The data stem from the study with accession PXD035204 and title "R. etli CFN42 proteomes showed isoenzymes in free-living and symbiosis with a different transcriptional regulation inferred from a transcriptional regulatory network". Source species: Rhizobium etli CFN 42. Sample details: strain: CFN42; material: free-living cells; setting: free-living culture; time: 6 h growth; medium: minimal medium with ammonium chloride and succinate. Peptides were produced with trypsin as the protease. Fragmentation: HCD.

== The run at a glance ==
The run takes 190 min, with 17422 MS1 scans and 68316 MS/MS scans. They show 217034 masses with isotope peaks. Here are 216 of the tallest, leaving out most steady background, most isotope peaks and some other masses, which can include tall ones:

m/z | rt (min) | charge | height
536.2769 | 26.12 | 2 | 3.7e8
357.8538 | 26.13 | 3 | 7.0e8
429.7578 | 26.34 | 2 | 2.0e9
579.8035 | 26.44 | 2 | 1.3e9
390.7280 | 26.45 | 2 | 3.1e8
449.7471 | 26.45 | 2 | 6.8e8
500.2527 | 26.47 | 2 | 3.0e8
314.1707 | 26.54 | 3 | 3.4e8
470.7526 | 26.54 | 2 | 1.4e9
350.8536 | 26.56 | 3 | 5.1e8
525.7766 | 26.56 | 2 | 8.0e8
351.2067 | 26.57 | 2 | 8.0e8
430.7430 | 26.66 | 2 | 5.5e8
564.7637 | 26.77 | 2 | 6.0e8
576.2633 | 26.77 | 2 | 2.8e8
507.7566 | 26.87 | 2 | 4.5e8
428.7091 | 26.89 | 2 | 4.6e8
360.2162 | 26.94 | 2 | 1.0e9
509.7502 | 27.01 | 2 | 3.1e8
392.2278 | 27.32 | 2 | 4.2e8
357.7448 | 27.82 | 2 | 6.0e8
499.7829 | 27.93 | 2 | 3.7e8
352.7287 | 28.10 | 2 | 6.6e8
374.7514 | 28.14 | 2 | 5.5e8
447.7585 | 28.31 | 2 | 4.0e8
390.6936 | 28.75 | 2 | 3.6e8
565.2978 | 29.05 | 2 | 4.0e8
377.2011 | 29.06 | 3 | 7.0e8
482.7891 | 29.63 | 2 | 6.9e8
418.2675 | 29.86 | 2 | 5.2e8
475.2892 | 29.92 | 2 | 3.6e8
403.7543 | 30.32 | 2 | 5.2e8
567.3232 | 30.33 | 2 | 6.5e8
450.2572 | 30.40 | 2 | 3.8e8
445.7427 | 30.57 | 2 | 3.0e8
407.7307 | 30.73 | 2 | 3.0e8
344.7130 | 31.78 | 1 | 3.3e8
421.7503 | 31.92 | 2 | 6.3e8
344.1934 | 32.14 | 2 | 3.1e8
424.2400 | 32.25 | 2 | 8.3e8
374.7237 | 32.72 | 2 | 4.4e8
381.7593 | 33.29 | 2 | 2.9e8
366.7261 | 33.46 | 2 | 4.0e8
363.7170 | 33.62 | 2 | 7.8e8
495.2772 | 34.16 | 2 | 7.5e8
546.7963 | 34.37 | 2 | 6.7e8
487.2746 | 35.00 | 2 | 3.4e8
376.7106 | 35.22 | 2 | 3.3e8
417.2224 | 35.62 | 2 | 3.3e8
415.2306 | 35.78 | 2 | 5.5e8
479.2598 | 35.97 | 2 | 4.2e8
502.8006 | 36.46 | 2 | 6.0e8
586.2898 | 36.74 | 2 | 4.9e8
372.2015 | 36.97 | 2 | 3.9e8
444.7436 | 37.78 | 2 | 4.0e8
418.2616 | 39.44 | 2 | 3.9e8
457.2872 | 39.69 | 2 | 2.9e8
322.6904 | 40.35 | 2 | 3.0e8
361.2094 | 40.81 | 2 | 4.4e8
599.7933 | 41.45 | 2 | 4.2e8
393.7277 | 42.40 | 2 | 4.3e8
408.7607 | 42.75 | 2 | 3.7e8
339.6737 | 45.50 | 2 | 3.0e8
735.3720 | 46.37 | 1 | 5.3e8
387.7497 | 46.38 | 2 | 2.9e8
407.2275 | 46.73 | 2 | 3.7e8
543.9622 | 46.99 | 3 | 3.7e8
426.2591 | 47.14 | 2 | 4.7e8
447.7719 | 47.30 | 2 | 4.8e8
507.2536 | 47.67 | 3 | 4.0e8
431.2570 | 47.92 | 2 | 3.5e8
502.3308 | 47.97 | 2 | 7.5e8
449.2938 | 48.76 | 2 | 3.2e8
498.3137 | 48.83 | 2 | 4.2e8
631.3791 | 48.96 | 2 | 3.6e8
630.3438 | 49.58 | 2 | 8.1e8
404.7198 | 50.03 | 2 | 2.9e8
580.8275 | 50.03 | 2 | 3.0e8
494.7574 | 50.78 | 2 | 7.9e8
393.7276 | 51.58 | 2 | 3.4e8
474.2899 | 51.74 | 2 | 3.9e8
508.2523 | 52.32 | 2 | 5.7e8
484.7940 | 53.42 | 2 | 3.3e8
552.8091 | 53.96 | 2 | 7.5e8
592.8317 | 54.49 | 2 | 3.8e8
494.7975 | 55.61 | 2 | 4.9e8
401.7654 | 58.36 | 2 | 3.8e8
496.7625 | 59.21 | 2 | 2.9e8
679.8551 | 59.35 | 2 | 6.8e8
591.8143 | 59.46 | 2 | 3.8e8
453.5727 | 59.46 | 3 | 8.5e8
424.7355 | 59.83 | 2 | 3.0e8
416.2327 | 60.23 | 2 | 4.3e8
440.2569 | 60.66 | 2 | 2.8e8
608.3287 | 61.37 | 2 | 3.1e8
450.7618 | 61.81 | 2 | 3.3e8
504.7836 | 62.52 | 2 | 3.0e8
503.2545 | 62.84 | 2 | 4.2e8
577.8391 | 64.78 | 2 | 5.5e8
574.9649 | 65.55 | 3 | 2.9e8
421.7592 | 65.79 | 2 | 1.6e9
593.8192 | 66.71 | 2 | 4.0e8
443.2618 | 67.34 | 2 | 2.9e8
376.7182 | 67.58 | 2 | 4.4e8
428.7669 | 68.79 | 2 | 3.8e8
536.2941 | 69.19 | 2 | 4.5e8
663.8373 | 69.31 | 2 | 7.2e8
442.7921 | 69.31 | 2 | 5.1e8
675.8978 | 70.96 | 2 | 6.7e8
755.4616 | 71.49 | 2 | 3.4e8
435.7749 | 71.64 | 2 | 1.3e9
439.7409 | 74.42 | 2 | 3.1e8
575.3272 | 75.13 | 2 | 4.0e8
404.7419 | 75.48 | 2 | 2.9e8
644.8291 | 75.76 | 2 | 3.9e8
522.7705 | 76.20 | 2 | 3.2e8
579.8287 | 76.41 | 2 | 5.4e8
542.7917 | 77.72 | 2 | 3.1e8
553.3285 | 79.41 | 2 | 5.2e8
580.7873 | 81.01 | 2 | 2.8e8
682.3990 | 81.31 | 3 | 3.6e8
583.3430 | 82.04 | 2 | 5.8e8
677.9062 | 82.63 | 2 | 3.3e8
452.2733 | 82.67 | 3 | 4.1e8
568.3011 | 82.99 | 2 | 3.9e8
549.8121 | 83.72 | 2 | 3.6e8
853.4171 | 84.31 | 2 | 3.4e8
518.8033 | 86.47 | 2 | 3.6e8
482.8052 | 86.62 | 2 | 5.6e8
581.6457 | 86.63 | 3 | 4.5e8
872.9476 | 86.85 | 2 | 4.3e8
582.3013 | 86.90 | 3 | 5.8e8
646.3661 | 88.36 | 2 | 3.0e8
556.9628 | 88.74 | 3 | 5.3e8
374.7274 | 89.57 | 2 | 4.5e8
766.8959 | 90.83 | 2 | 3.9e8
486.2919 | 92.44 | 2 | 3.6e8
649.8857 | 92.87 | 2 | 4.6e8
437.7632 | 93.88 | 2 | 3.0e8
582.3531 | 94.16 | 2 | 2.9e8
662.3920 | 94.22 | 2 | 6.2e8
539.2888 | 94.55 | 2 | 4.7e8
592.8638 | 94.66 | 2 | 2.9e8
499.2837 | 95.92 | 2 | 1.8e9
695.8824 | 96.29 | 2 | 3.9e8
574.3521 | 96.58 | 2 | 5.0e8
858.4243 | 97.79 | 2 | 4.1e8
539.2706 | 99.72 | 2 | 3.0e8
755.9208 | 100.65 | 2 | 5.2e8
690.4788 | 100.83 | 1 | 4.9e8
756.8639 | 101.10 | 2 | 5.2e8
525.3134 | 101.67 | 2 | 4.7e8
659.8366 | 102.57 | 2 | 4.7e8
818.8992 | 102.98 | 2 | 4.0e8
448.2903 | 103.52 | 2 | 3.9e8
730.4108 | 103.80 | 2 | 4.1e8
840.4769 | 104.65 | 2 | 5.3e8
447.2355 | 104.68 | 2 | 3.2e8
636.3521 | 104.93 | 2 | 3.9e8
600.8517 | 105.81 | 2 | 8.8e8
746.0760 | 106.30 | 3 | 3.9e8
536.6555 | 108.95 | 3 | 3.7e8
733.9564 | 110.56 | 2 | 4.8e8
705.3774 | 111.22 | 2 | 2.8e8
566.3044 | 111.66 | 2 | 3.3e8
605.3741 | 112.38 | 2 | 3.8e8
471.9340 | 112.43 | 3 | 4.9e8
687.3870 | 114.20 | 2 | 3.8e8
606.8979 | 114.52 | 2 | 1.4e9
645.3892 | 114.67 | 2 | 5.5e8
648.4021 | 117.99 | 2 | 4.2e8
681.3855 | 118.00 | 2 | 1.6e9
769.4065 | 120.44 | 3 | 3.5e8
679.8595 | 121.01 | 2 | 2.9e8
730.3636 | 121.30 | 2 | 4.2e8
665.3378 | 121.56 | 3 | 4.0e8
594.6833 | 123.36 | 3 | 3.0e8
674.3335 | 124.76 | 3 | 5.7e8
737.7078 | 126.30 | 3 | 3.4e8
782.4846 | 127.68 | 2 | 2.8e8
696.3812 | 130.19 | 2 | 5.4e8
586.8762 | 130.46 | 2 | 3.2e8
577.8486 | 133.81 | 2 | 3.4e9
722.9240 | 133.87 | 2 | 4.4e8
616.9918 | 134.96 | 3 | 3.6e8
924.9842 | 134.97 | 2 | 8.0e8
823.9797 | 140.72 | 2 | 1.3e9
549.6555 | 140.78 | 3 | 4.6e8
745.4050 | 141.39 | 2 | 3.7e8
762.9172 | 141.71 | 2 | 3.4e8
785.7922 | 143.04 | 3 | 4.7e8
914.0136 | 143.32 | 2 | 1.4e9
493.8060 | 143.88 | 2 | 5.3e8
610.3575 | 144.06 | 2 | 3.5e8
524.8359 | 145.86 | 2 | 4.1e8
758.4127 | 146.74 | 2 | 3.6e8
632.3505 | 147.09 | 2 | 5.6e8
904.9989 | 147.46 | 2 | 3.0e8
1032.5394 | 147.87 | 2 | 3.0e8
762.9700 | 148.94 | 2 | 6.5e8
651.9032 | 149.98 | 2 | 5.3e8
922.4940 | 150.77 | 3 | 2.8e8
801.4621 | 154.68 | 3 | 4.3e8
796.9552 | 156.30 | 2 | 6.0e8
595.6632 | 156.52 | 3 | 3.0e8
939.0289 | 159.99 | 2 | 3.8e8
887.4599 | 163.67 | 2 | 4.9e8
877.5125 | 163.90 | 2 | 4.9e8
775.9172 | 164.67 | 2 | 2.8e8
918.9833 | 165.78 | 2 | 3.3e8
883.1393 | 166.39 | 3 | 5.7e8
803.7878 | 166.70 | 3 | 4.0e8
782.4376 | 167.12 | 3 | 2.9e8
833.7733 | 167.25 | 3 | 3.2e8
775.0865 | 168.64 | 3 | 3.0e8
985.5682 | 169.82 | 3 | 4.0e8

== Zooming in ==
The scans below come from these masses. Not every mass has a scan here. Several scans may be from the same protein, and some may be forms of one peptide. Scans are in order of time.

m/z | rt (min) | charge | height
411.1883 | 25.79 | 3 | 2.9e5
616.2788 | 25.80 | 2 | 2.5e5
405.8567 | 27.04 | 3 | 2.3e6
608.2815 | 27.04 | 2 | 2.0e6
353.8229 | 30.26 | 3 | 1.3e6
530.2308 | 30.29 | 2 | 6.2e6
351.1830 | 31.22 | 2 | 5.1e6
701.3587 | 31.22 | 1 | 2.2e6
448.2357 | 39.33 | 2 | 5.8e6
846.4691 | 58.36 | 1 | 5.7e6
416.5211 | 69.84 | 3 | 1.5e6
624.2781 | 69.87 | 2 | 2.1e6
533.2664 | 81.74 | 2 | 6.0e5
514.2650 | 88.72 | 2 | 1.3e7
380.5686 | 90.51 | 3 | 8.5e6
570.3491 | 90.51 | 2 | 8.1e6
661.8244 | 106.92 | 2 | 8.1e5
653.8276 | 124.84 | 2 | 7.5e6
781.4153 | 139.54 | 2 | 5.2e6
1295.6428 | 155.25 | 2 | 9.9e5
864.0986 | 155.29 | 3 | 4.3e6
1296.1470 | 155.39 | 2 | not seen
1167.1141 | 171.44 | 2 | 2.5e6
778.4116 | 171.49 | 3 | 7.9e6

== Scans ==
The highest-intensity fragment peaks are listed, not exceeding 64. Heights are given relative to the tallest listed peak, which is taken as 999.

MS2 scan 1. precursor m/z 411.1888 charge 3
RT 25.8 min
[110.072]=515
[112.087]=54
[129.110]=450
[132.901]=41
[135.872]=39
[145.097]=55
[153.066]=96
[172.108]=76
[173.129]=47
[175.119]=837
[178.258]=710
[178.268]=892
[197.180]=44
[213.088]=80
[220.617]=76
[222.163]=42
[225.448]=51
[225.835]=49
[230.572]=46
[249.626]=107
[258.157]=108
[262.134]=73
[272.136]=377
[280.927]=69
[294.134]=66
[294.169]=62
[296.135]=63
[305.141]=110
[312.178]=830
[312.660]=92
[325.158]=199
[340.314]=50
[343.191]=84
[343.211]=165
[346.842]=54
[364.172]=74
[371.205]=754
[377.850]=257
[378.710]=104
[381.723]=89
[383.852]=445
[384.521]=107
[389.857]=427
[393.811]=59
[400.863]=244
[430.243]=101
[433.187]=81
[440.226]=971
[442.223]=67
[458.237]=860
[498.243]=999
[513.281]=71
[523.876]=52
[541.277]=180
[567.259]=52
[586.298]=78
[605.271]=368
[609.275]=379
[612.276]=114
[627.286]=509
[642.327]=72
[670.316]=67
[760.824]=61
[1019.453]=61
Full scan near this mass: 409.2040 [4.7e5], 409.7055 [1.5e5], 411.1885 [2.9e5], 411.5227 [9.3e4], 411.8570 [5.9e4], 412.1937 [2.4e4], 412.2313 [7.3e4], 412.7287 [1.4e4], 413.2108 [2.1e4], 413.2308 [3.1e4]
Assigned peaks: 175.119 -> y1, 312.178 -> y2, 498.243 -> y4, 249.626 -> y4++, 627.286 -> y5, 272.136 -> b2, 371.205 -> b3, 458.237 -> b4, 605.271 -> b5, 294.169 -> y2-H2O, 609.275 -> y5-H2O, 305.141 -> y5-H2O++, 440.226 -> b4-H2O, 220.617 -> b4-H2O++, 541.277 -> b5-CH4SO, 294.134 -> b5-H2O++, 670.316 -> b6-CH4SO, 343.211 -> a3, 430.243 -> a4, 389.857 -> precursor-CH4SO+++, 110.072 -> immonium H, 112.087 -> immonium R-NH3
First choice: RDVSM[Oxidation]EGEHR (prob. 99%)
Source protein: phosphoenolpyruvate--protein phosphotransferase (ptsP, Q2K3T0)

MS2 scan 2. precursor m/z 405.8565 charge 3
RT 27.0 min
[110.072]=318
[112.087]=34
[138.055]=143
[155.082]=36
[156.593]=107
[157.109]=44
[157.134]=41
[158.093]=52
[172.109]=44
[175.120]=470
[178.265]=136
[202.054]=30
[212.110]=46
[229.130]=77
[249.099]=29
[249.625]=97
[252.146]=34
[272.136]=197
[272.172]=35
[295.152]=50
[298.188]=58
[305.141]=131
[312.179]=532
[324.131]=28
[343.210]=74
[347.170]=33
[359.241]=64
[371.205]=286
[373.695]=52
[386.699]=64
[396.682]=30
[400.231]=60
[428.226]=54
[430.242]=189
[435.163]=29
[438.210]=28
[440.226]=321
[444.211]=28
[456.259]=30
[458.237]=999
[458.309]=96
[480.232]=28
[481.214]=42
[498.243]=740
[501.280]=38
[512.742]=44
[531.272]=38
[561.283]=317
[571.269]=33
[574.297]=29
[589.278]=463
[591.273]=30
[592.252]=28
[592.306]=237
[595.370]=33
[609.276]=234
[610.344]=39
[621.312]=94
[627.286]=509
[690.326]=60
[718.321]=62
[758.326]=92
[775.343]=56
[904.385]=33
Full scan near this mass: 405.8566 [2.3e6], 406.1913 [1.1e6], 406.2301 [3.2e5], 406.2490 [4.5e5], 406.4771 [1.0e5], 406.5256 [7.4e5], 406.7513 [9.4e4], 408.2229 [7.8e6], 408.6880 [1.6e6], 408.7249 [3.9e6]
Relative to scan 1, this peptide measures about 16.00 Da lighter. Recurring here: scan 1's b2, b3, b4, y1, y2, y4, y4++ and y5. Moved by the same mass: scan 1's b5 to 589.278.
Assigned peaks: 175.120 -> y1, 312.179 -> y2, 156.593 -> y2++, 498.243 -> y4, 249.625 -> y4++, 627.286 -> y5, 758.326 -> y6, 272.136 -> b2, 371.205 -> b3, 458.237 -> b4, 589.278 -> b5, 718.321 -> b6, 775.343 -> b7, 904.385 -> b8, 157.109 -> y1-H2O, 158.093 -> y1-NH3, 295.152 -> y2-NH3, 212.110 -> y3-H2O++, 480.232 -> y4-H2O, 481.214 -> y4-NH3, 609.276 -> y5-H2O, 305.141 -> y5-H2O++, 440.226 -> b4-H2O, 571.269 -> b5-H2O, 343.210 -> a3, 430.242 -> a4, 561.283 -> a5, 690.326 -> a6, 324.131 -> int. GEH, 110.072 -> immonium H, 112.087 -> immonium R-NH3
First choice: RDVSMEGEHR (prob. 99%)
Source protein: phosphoenolpyruvate--protein phosphotransferase (ptsP, Q2K3T0)

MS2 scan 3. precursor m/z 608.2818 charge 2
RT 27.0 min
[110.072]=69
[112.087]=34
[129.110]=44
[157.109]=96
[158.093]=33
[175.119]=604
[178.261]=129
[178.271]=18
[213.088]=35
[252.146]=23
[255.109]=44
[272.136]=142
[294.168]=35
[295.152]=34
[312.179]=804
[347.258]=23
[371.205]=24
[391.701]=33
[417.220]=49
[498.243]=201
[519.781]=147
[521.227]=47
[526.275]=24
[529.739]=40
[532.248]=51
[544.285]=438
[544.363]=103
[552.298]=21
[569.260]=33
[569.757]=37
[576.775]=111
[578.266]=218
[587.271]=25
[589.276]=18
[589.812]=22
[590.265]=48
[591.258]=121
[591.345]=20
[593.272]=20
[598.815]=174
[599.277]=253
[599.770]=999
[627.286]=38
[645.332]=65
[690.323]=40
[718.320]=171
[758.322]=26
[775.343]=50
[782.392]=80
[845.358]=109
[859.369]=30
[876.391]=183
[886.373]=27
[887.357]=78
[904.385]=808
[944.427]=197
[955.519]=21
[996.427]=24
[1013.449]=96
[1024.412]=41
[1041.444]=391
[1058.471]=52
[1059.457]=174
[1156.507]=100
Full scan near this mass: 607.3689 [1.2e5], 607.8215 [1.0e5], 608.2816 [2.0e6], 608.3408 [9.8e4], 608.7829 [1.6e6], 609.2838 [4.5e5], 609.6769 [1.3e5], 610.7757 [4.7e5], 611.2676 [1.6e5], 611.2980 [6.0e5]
Same neutral mass as scan 2, at another charge and at about the same time. Recurring here: scan 2's b6, b7, b8, y1, y2, y4, y5 and y6.
Assigned peaks: 175.119 -> y1, 312.179 -> y2, 498.243 -> y4, 627.286 -> y5, 758.322 -> y6, 845.358 -> y7, 944.427 -> y8, 1059.457 -> y9, 272.136 -> b2, 371.205 -> b3, 589.276 -> b5, 718.320 -> b6, 775.343 -> b7, 904.385 -> b8, 1041.444 -> b9, 521.227 -> b9++, 157.109 -> y1-H2O, 158.093 -> y1-NH3, 294.168 -> y2-H2O, 295.152 -> y2-NH3, 255.109 -> b2-NH3, 886.373 -> b8-H2O, 887.357 -> b8-NH3, 1024.412 -> b9-NH3, 690.323 -> a6, 876.391 -> a8, 1013.449 -> a9, 599.277 -> precursor-H2O++, 599.770 -> precursor-NH3++, 110.072 -> immonium H, 112.087 -> immonium R-NH3
First choice: RDVSMEGEHR (prob. 99%)
Source protein: phosphoenolpyruvate--protein phosphotransferase (ptsP, Q2K3T0)

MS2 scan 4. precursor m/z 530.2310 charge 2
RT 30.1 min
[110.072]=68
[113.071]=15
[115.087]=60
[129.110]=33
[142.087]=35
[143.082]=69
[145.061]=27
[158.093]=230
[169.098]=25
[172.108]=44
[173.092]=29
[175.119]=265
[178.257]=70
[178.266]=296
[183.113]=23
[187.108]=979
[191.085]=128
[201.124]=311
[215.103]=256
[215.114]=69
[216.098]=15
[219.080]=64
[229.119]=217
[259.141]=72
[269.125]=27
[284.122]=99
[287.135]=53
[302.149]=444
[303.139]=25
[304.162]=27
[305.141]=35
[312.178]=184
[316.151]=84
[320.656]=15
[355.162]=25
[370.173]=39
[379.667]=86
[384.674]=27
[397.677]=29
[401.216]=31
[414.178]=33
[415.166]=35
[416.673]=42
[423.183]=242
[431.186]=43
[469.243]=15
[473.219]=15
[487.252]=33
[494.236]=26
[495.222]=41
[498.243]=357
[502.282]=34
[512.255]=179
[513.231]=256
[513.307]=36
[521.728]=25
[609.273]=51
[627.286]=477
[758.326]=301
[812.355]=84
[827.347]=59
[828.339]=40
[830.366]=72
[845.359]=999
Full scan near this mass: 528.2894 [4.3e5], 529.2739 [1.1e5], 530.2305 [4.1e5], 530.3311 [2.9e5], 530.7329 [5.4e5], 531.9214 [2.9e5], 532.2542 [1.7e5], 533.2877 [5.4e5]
Against scan 2, this peptide measures about 156.10 Da lighter. The peaks in common include scan 2's y1, y2, y4, y5 and y6. Shifted by that mass: scan 2's b3 to 215.103 (b2 here).
Assigned peaks: 175.119 -> y1, 312.178 -> y2, 498.243 -> y4, 627.286 -> y5, 758.326 -> y6, 379.667 -> y6++, 845.359 -> y7, 423.183 -> y7++, 215.103 -> b2, 158.093 -> y1-NH3, 609.273 -> y5-H2O, 305.141 -> y5-H2O++, 827.347 -> y7-H2O, 828.339 -> y7-NH3, 414.178 -> y7-H2O++, 284.122 -> b3-H2O, 415.166 -> b4-H2O, 187.108 -> a2, 191.085 -> int. SM-CO, 219.080 -> int. SM, 110.072 -> immonium H
First choice: DVSMEGEHR (prob. 99%)
Source protein: phosphoenolpyruvate--protein phosphotransferase (ptsP, Q2K3T0)

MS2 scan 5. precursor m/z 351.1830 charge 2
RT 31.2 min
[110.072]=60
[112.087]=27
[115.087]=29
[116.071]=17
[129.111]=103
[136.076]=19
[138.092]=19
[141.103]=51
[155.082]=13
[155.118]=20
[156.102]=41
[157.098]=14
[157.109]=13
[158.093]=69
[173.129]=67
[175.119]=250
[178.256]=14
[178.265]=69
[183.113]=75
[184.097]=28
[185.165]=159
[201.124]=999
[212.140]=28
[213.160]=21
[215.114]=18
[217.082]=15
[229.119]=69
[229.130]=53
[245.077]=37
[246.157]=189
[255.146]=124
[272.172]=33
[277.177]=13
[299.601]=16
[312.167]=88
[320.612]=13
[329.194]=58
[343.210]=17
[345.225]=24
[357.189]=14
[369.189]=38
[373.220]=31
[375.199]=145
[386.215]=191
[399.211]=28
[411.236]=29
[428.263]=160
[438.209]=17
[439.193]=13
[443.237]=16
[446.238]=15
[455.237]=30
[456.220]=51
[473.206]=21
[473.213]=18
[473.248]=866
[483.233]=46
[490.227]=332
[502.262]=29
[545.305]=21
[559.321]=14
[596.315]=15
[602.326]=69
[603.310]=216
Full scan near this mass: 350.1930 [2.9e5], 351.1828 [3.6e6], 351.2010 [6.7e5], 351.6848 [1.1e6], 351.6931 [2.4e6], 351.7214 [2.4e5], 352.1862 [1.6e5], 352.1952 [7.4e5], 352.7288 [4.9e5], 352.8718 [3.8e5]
Assigned peaks: 175.119 -> y1, 272.172 -> y2, 329.194 -> y3, 386.215 -> y4, 473.248 -> y5, 229.119 -> b2, 157.109 -> y1-H2O, 158.093 -> y1-NH3, 255.146 -> y2-NH3, 312.167 -> y3-NH3, 369.189 -> y4-NH3, 455.237 -> y5-H2O, 456.220 -> y5-NH3, 201.124 -> a2, 155.082 -> int. GP, 112.087 -> immonium R-NH3
First choice: DLSGGPR (prob. 90%)
Source protein: phosphoenolpyruvate--protein phosphotransferase (ptsP, Q2K3T0)

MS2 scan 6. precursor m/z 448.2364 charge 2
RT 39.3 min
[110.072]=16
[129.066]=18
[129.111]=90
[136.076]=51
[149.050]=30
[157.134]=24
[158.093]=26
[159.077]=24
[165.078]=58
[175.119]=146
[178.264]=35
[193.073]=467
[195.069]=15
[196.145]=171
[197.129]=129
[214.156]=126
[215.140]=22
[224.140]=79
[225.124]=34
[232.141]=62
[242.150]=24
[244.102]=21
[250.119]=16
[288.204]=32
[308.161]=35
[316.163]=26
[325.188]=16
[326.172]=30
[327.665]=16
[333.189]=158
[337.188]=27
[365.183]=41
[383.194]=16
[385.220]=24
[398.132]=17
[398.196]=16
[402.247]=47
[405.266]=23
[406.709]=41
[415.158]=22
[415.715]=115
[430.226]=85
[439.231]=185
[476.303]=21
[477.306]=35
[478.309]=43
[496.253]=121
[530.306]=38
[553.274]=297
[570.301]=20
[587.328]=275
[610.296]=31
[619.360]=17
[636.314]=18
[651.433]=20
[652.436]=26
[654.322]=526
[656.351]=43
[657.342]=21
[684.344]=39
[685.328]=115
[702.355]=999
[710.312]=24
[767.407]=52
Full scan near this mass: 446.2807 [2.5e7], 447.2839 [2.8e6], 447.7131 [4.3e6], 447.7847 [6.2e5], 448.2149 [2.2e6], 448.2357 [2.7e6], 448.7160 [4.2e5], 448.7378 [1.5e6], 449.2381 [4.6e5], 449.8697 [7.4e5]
Assigned peaks: 175.119 -> y1, 232.141 -> y2, 333.189 -> y3, 496.253 -> y4, 553.274 -> y5, 654.322 -> y6, 327.665 -> y6++, 767.407 -> y7, 242.150 -> b2, 158.093 -> y1-NH3, 316.163 -> y3-NH3, 636.314 -> y6-H2O, 224.140 -> b2-H2O, 225.124 -> b2-NH3, 325.188 -> b3-H2O, 326.172 -> b3-NH3, 383.194 -> b4-NH3, 214.156 -> a2, 439.231 -> precursor-H2O++, 136.076 -> immonium Y
First choice: QLTGYTGR (prob. 99%)
Source protein: phosphoenolpyruvate--protein phosphotransferase (ptsP, Q2K3T0)

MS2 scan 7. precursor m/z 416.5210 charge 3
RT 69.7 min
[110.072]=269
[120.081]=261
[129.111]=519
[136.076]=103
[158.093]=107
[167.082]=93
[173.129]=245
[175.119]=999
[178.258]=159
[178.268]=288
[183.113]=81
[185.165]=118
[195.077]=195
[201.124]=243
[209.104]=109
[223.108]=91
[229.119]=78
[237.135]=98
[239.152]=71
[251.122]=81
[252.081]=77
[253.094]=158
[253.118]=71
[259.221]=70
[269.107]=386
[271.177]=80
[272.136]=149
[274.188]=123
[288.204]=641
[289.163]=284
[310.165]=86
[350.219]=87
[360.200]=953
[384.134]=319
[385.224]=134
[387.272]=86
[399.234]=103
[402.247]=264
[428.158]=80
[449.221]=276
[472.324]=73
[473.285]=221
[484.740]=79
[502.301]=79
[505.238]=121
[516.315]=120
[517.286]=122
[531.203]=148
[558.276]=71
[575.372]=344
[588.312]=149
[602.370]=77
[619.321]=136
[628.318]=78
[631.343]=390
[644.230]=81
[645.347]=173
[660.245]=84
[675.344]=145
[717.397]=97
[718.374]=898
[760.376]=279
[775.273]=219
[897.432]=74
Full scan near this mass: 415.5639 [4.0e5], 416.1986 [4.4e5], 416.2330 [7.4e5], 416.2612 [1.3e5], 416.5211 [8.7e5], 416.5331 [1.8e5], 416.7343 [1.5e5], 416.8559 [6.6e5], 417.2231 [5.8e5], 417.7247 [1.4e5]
Assigned peaks: 175.119 -> y1, 289.163 -> y2, 360.200 -> y3, 473.285 -> y4, 588.312 -> y5, 269.107 -> b2, 384.134 -> b3, 531.203 -> b4, 660.245 -> b5, 775.273 -> b6, 158.093 -> y1-NH3, 272.136 -> y2-NH3, 110.072 -> immonium H, 120.081 -> immonium F
First choice: MHDFEDLANR (prob. 99%)
Source protein: phosphoenolpyruvate--protein phosphotransferase (ptsP, Q2K3T0)
Looks chimeric with: MFAHDQGWVR, charge 3, m/z 416.20; its peaks: 274.188 -> y2, 517.286 -> y4, 645.347 -> y5, 760.376 -> y6, 897.432 -> y7

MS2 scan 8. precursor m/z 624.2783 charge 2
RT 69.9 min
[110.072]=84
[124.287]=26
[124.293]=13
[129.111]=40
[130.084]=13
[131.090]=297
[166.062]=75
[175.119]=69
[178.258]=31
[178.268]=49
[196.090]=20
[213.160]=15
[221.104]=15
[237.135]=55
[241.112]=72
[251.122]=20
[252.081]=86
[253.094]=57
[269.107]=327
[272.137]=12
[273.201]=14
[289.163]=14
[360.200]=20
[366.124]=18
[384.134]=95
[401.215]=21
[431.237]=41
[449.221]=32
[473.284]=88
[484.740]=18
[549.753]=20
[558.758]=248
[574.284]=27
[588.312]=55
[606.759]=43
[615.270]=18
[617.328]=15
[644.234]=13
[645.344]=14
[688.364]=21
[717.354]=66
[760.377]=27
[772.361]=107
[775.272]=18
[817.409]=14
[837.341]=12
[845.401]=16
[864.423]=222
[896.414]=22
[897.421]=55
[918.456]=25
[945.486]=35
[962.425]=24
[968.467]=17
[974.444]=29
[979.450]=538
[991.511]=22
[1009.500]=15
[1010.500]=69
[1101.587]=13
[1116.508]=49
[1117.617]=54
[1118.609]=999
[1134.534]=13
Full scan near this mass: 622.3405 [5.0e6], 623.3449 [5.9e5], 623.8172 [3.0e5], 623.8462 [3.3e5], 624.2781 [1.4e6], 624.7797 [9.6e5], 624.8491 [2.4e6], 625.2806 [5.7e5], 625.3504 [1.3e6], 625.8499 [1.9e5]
The same neutral mass as scan 7, in a different charge state and at about the same time. Recurring here: that scan's b2, b3, b6, y1, y2, y3, y4 and y5.
Assigned peaks: 175.119 -> y1, 289.163 -> y2, 360.200 -> y3, 473.284 -> y4, 588.312 -> y5, 717.354 -> y6, 864.423 -> y7, 979.450 -> y8, 1116.508 -> y9, 558.758 -> y9++, 269.107 -> b2, 384.134 -> b3, 775.272 -> b6, 272.137 -> y2-NH3, 962.425 -> y8-NH3, 549.753 -> y9-H2O++, 366.124 -> b3-H2O, 241.112 -> a2, 615.270 -> precursor-H2O++, 253.094 -> int. HD, 110.072 -> immonium H
First choice: MHDFEDLANR (prob. 99%)
Source protein: phosphoenolpyruvate--protein phosphotransferase (ptsP, Q2K3T0)

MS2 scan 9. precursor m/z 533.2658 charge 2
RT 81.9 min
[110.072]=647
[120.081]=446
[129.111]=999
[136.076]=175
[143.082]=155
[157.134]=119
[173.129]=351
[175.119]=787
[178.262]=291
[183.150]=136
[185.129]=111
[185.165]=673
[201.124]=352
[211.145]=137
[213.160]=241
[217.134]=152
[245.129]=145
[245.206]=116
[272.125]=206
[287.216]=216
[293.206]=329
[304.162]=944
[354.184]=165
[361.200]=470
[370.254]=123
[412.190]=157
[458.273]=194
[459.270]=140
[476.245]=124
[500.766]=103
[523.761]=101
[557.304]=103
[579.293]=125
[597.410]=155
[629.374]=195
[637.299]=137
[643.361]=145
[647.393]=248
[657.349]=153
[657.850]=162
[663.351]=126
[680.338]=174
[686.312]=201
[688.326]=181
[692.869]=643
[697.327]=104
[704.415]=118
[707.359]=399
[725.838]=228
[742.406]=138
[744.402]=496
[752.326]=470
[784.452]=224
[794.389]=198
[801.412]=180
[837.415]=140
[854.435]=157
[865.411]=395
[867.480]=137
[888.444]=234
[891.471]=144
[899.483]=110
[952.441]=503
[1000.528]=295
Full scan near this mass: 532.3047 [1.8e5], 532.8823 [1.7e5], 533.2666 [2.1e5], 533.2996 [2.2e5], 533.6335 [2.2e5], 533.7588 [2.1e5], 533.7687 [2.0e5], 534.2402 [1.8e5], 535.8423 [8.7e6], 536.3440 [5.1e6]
Assigned peaks: 175.119 -> y1, 637.299 -> y5, 752.326 -> y6, 865.411 -> y7, 952.441 -> y8, 201.124 -> b2, 458.273 -> y4-CH4SO, 688.326 -> y6-CH4SO, 801.412 -> y7-CH4SO, 888.444 -> y8-CH4SO, 173.129 -> a2
First choice: ISIDDM[Oxidation]LSR (prob. 99%)
Source protein: phosphoenolpyruvate--protein phosphotransferase (ptsP, Q2K3T0)

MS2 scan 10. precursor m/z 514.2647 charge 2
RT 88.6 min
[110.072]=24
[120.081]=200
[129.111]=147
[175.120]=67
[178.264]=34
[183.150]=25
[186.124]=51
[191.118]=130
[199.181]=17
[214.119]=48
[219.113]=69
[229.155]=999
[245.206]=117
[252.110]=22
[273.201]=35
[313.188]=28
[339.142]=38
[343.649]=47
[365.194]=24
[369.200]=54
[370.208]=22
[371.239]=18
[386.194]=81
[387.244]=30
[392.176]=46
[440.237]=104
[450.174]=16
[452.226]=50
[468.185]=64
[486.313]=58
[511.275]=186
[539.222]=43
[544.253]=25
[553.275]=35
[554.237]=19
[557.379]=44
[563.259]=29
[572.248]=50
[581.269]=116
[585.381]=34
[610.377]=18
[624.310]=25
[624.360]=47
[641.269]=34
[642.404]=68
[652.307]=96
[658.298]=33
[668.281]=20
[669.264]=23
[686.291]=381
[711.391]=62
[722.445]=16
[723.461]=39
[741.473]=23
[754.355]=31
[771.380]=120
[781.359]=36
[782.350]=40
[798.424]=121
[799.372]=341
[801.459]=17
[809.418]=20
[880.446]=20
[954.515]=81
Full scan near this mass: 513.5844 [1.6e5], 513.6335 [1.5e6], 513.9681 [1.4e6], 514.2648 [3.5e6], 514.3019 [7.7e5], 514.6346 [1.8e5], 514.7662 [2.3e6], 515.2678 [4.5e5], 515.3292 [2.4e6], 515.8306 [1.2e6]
Assigned peaks: 229.155 -> y2, 809.418 -> y7, 880.446 -> y8, 219.113 -> b2, 572.248 -> b5, 686.291 -> b6, 343.649 -> b6++, 799.372 -> b7, 554.237 -> b5-H2O, 668.281 -> b6-H2O, 669.264 -> b6-NH3, 781.359 -> b7-H2O, 782.350 -> b7-NH3, 191.118 -> a2, 544.253 -> a5, 658.298 -> a6, 771.380 -> a7, 252.110 -> int. HN, 339.142 -> int. SHN, 365.194 -> int. HNI, 452.226 -> int. SHNI, 468.185 -> int. ESHN, 110.072 -> immonium H, 120.081 -> immonium F
First choice: FAESHNIPL (prob. 98%)
Source protein: phosphoenolpyruvate--protein phosphotransferase (ptsP, Q2K3T0)

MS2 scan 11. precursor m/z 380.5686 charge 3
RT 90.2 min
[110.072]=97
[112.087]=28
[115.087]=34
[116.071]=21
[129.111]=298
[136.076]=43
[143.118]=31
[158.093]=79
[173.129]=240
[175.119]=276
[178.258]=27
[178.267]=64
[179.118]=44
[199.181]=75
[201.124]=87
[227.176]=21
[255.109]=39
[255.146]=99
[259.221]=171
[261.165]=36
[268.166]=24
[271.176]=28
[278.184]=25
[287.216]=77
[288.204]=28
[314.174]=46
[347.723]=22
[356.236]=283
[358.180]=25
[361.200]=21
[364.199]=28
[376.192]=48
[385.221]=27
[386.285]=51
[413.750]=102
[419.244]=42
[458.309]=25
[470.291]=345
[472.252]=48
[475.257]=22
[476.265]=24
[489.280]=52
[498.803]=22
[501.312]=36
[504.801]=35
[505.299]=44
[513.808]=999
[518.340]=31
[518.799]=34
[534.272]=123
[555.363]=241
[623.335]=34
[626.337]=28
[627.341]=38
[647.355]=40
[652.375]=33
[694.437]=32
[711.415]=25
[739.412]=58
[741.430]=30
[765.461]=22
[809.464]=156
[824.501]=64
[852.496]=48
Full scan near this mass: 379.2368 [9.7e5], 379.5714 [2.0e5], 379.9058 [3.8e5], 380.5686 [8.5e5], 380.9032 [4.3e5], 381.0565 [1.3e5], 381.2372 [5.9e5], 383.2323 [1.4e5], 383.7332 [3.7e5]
Assigned peaks: 175.119 -> y1, 288.204 -> y2, 458.309 -> y4, 555.363 -> y5, 278.184 -> y5++, 356.236 -> y6++, 413.750 -> y7++, 470.291 -> y8++, 513.808 -> y9++, 201.124 -> b2, 739.412 -> b7, 852.496 -> b8, 158.093 -> y1-NH3, 271.176 -> y2-NH3, 694.437 -> y6-NH3, 347.723 -> y6-NH3++, 809.464 -> y7-NH3, 504.801 -> y9-H2O++, 505.299 -> y9-NH3++, 173.129 -> a2, 711.415 -> a7, 824.501 -> a8, 199.181 -> int. LL-CO, 227.176 -> int. LL, 268.166 -> int. PGL, 385.221 -> int. LDR, 472.252 -> int. SLDR, 112.087 -> immonium R-NH3
First choice: LSLDRPGLLR (prob. 99%)
Source protein: phosphoenolpyruvate--protein phosphotransferase (ptsP, Q2K3T0)

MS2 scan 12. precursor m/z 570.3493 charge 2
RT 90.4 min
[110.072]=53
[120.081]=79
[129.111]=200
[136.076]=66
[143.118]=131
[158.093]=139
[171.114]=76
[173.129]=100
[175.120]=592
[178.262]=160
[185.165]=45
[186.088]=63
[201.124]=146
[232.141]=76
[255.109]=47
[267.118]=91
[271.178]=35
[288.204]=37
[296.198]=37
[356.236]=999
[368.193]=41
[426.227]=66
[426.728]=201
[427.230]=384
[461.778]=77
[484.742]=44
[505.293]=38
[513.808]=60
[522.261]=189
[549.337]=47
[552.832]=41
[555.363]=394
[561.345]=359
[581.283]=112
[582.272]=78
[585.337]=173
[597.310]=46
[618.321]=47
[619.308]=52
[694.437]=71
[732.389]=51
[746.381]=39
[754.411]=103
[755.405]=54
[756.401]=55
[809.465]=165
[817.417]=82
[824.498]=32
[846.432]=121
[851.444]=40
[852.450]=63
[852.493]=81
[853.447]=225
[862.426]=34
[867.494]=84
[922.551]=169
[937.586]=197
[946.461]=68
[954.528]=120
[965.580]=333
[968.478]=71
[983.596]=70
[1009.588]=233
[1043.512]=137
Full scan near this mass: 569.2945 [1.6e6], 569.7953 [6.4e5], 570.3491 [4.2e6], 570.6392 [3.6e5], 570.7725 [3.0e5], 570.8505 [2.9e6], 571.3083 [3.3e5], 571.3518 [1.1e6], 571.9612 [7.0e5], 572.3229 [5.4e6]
The same neutral mass as scan 11, in a different charge state and at about the same time. The peaks in common include that scan's b2, b8, y1, y2, y5, y6++ and y9++.
Assigned peaks: 175.120 -> y1, 288.204 -> y2, 555.363 -> y5, 356.236 -> y6++, 513.808 -> y9++, 201.124 -> b2, 585.337 -> b5, 852.493 -> b8, 965.580 -> b9, 158.093 -> y1-NH3, 271.178 -> y2-NH3, 694.437 -> y6-NH3, 809.465 -> y7-NH3, 922.551 -> y8-NH3, 461.778 -> y8-NH3++, 1009.588 -> y9-NH3, 505.293 -> y9-NH3++, 296.198 -> b3-H2O, 173.129 -> a2, 824.498 -> a8, 937.586 -> a9, 561.345 -> precursor-H2O++, 143.118 -> int. GL-CO, 171.114 -> int. GL
First choice: LSLDRPGLLR (prob. 99%)
Source protein: phosphoenolpyruvate--protein phosphotransferase (ptsP, Q2K3T0)

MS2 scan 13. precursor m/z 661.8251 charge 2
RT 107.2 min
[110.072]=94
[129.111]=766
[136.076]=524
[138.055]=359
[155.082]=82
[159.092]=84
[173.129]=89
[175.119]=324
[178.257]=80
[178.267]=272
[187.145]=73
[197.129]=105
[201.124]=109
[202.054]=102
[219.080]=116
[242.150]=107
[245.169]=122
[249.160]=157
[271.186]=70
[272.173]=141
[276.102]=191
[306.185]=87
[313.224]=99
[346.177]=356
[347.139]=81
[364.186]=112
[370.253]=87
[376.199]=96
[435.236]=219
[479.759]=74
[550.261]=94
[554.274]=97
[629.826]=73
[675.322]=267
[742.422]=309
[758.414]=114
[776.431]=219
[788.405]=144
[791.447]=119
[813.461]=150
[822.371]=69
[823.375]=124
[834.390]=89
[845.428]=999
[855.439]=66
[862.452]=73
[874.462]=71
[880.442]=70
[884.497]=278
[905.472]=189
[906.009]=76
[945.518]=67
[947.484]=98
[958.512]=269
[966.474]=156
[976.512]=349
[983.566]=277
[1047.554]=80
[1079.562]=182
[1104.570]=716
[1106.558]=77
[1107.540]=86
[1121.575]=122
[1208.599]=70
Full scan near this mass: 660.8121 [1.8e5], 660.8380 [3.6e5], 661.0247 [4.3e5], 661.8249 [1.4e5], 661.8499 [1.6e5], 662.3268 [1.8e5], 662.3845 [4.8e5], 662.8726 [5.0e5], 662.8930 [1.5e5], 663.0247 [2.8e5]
Assigned peaks: 175.119 -> y1, 272.173 -> y2, 435.236 -> y3, 550.261 -> y4, 776.431 -> y6, 905.472 -> y7, 976.512 -> y8, 1047.554 -> y9, 1104.570 -> y10, 219.080 -> b2, 276.102 -> b3, 347.139 -> b4, 758.414 -> y6-H2O, 479.759 -> y8-H2O++, 155.082 -> b2-CH4SO, 629.826 -> precursor-CH4SO++, 136.076 -> immonium Y
First choice: AM[Oxidation]GAAELLDYPR (prob. 99%)
Source protein: phosphoenolpyruvate--protein phosphotransferase (ptsP, Q2K3T0)

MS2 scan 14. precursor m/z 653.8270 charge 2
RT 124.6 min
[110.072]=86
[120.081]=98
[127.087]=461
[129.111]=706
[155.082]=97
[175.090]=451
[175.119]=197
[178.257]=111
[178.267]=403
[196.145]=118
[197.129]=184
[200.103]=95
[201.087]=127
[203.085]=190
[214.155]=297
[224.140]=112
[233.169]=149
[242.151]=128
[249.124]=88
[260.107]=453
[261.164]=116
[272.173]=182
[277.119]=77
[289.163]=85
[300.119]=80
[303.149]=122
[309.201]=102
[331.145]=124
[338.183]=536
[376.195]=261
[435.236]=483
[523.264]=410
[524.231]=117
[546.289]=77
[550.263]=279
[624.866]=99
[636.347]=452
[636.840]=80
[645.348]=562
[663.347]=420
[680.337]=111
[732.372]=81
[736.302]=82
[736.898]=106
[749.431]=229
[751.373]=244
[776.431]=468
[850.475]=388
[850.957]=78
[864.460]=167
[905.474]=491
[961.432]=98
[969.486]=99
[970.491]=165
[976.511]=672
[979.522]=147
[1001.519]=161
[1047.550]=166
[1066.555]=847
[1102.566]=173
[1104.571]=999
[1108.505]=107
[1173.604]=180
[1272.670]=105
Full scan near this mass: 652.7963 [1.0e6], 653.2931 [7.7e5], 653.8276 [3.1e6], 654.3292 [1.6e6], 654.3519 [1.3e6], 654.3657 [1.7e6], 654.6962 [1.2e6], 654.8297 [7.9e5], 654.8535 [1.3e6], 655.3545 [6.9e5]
Relative to scan 13, this peptide measures about 16.00 Da lighter. Recurring here: that scan's y2, y3, y4, y6, y7, y8, y9 and y10. Shifted by that mass: scan 13's b2 to 203.085, b3 to 260.107, b4 to 331.145.
Assigned peaks: 175.119 -> y1, 272.173 -> y2, 435.236 -> y3, 550.263 -> y4, 663.347 -> y5, 776.431 -> y6, 905.474 -> y7, 976.511 -> y8, 1047.550 -> y9, 1104.571 -> y10, 203.085 -> b2, 260.107 -> b3, 331.145 -> b4, 175.090 -> a2, 303.149 -> a4, 200.103 -> int. GAA
First choice: AMGAAELLDYPR (prob. 99%)
Source protein: phosphoenolpyruvate--protein phosphotransferase (ptsP, Q2K3T0)

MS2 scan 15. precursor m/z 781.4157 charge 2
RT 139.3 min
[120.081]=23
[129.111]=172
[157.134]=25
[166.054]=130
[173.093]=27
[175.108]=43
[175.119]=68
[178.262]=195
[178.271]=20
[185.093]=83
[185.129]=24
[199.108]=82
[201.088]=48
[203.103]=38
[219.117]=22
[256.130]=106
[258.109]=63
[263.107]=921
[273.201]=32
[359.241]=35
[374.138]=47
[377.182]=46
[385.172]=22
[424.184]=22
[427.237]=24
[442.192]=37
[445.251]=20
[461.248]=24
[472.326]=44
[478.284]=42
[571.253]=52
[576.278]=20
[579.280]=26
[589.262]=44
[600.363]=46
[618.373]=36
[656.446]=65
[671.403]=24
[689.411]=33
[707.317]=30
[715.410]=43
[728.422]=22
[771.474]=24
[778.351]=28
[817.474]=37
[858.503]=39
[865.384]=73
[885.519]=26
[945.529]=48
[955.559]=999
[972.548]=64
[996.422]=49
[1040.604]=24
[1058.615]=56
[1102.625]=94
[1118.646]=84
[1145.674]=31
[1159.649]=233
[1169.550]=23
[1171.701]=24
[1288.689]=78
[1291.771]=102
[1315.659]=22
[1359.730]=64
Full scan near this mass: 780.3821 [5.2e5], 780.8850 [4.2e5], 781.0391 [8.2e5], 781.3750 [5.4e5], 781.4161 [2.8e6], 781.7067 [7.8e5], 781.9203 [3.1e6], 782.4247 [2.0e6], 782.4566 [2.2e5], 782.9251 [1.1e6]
Assigned peaks: 175.119 -> y1, 359.241 -> y3, 472.326 -> y4, 656.446 -> y6, 771.474 -> y7, 858.503 -> y8, 955.559 -> y9, 478.284 -> y9++, 1102.625 -> y10, 1159.649 -> y11, 1288.689 -> y12, 1359.730 -> y13, 203.103 -> b2, 185.093 -> b2-H2O, 256.130 -> b3-H2O, 385.172 -> b4-H2O, 442.192 -> b5-H2O, 589.262 -> b6-H2O, 175.108 -> a2, 157.134 -> int. AI-CO, 173.093 -> int. TA, 185.129 -> int. AI, 201.088 -> int. AE, 258.109 -> int. AEG, 120.081 -> immonium F
First choice: TTAEGFPSDAIILAR (prob. 99%)
Source protein: phosphoenolpyruvate--protein phosphotransferase (ptsP, Q2K3T0)

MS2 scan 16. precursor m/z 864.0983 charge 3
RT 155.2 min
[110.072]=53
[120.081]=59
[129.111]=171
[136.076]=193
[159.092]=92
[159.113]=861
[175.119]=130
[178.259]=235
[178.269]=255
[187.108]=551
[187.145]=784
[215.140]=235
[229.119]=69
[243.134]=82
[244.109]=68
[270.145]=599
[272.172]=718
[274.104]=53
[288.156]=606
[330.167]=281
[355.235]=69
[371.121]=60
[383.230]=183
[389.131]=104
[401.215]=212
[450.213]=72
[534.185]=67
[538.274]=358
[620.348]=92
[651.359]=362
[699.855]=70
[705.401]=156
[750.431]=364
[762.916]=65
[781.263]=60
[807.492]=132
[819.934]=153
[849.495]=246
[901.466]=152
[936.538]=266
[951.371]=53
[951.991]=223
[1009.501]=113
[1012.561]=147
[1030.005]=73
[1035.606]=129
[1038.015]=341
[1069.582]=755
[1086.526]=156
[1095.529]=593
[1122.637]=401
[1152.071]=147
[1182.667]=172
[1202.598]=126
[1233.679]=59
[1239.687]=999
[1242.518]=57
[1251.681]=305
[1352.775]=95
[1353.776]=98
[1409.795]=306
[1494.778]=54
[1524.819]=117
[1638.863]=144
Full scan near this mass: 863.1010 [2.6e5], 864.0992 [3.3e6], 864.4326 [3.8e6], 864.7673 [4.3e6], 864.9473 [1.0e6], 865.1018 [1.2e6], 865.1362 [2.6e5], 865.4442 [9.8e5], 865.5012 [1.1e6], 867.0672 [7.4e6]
Assigned peaks: 175.119 -> y1, 272.172 -> y2, 401.215 -> y3, 538.274 -> y4, 651.359 -> y5, 750.431 -> y6, 849.495 -> y7, 1012.561 -> y8, 1069.582 -> y9, 1182.667 -> y10, 1239.687 -> y11, 620.348 -> y11++, 1352.775 -> y12, 1409.795 -> y13, 705.401 -> y13++, 1524.819 -> y14, 762.916 -> y14++, 1638.863 -> y15, 819.934 -> y15++, 901.466 -> y16++, 951.991 -> y17++, 1009.501 -> y18++, 1038.015 -> y19++, 1152.071 -> y21++, 1202.598 -> y22++, 187.108 -> b2, 288.156 -> b3, 270.145 -> b3-H2O, 383.230 -> b4-H2O, 159.113 -> a2, 187.145 -> int. TI-CO, 215.140 -> int. TI, 229.119 -> int. ID, 274.104 -> int. GDT, 330.167 -> int. TID, 389.131 -> int. DGDT, 110.072 -> immonium H, 136.076 -> immonium Y, 1353.776 -> y12 M+1
First choice: SVTIDGDTYNDGIGLGYVVLHEPR (prob. 99%)
Source protein: phosphoenolpyruvate--protein phosphotransferase (ptsP, Q2K3T0)

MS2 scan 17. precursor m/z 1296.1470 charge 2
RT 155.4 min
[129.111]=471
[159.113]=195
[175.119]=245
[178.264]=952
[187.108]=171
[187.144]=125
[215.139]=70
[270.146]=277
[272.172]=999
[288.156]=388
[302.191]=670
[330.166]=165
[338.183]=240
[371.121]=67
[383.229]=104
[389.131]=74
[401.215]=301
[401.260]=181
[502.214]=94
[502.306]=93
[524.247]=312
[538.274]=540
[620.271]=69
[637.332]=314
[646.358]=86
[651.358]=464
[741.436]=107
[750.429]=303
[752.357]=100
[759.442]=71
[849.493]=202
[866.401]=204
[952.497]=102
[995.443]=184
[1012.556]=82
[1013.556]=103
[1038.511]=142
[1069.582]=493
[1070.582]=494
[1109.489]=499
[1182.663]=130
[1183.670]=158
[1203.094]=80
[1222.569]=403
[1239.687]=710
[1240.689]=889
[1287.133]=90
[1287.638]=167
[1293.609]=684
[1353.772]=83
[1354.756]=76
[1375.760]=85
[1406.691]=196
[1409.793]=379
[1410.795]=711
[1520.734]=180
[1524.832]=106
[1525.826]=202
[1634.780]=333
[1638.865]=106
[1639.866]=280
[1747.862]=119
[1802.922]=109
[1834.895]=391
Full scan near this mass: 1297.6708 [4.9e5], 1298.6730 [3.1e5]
Assigned peaks: 175.119 -> y1, 272.172 -> y2, 401.215 -> y3, 538.274 -> y4, 651.358 -> y5, 750.429 -> y6, 849.493 -> y7, 1012.556 -> y8, 1069.582 -> y9, 1182.663 -> y10, 1239.687 -> y11, 1409.793 -> y13, 1524.832 -> y14, 1638.865 -> y15, 187.108 -> b2, 288.156 -> b3, 270.146 -> b3-H2O, 383.229 -> b4-H2O, 159.113 -> a2, 1287.133 -> precursor-NH3++, 330.166 -> int. TID, 389.131 -> int. DGDT, 1013.556 -> y8 M+1, 1070.582 -> y9 M+1, 1183.670 -> y10 M+1, 1240.689 -> y11 M+1, 1287.638 -> precursor-NH3++ M+1, 1410.795 -> y13 M+1, 1525.826 -> y14 M+1, 1639.866 -> y15 M+1
First choice: SVTIDGDTYNDGIGLGYVVLHEPR as its M+1 isotope (prob. 90%); else SVTIDGDTYN[Deamidated]DGIGLGYVVLHEPR (prob. 10%)
Either deamidation, or the instrument picked a heavier isotope.
Source protein: phosphoenolpyruvate--protein phosphotransferase (ptsP, Q2K3T0)

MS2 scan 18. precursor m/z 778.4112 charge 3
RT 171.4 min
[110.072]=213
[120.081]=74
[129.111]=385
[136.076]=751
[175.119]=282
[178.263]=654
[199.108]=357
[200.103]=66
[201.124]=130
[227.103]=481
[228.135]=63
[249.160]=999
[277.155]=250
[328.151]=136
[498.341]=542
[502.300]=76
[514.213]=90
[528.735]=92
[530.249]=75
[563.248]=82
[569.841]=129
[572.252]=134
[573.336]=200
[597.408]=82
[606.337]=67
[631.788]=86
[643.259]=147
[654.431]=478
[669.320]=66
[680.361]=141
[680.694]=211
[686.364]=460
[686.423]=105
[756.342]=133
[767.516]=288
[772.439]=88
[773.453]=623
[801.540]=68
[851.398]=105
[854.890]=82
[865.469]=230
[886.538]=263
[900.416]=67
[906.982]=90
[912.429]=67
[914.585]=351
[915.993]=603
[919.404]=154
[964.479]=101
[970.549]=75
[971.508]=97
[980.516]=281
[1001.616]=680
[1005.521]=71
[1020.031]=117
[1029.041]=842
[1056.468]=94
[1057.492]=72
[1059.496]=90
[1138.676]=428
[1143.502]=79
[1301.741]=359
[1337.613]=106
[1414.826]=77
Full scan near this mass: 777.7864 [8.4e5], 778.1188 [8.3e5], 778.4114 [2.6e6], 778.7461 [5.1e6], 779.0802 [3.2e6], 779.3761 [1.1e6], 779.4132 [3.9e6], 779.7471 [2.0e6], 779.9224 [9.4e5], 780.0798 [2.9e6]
Assigned peaks: 175.119 -> y1, 498.341 -> y4, 597.408 -> y5, 654.431 -> y6, 767.516 -> y7, 914.585 -> y8, 1001.616 -> y9, 1138.676 -> y10, 569.841 -> y10++, 1301.741 -> y11, 1414.826 -> y12, 772.439 -> y13++, 865.469 -> y15++, 915.993 -> y16++, 980.516 -> y17++, 1029.041 -> y18++, 686.364 -> y18+++, 277.155 -> b2, 919.404 -> b8, 906.982 -> y16-H2O++, 971.508 -> y17-H2O++, 1020.031 -> y18-H2O++, 249.160 -> a2, 199.108 -> int. PE-CO, 227.103 -> int. PE, 328.151 -> int. PET, 514.213 -> int. PETGE, 643.259 -> int. PETGEE, 110.072 -> immonium H, 120.081 -> immonium F, 136.076 -> immonium Y
First choice: YLPETGEEIYHSFLGVPILR (prob. 99%)
Source protein: phosphoenolpyruvate--protein phosphotransferase (ptsP, Q2K3T0)

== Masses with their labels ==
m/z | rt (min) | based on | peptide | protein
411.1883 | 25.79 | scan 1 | RDVSM[Oxidation]EGEHR | ptsP
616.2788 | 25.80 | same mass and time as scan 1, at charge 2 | RDVSM[Oxidation]EGEHR | ptsP
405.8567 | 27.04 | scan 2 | RDVSMEGEHR | ptsP
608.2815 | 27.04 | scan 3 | RDVSMEGEHR | ptsP
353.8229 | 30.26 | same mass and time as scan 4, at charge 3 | DVSMEGEHR | ptsP
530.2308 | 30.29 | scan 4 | DVSMEGEHR | ptsP
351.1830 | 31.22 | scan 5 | DLSGGPR | ptsP
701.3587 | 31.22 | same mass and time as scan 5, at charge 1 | DLSGGPR | ptsP
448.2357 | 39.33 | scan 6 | QLTGYTGR | ptsP
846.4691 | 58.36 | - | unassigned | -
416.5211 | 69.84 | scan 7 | MHDFEDLANR | ptsP
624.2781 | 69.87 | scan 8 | MHDFEDLANR | ptsP
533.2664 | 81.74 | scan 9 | ISIDDM[Oxidation]LSR | ptsP
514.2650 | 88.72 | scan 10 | FAESHNIPL | ptsP
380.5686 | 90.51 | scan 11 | LSLDRPGLLR | ptsP
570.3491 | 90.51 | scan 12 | LSLDRPGLLR | ptsP
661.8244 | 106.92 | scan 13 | AM[Oxidation]GAAELLDYPR | ptsP
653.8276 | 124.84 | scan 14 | AMGAAELLDYPR | ptsP
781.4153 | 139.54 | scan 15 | TTAEGFPSDAIILAR | ptsP
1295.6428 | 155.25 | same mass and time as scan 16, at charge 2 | SVTIDGDTYNDGIGLGYVVLHEPR | ptsP
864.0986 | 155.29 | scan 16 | SVTIDGDTYNDGIGLGYVVLHEPR | ptsP
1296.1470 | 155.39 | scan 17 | SVTIDGDTYNDGIGLGYVVLHEPR as its M+1 isotope | ptsP
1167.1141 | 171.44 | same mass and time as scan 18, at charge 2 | YLPETGEEIYHSFLGVPILR | ptsP
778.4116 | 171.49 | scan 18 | YLPETGEEIYHSFLGVPILR | ptsP

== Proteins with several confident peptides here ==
- Scans 1, 2, 3, 4, 5, 6, 7, 8, 9, 10, 11, 12, 13, 14, 15, 16, 17 and 18: 12 peptides of phosphoenolpyruvate--protein phosphotransferase (ptsP, Q2K3T0). These scans cover residues 3-9, 104-123, 180-203, 230-248, 304-313, 317-351, 540-549 and 747-755 of its 755 residues.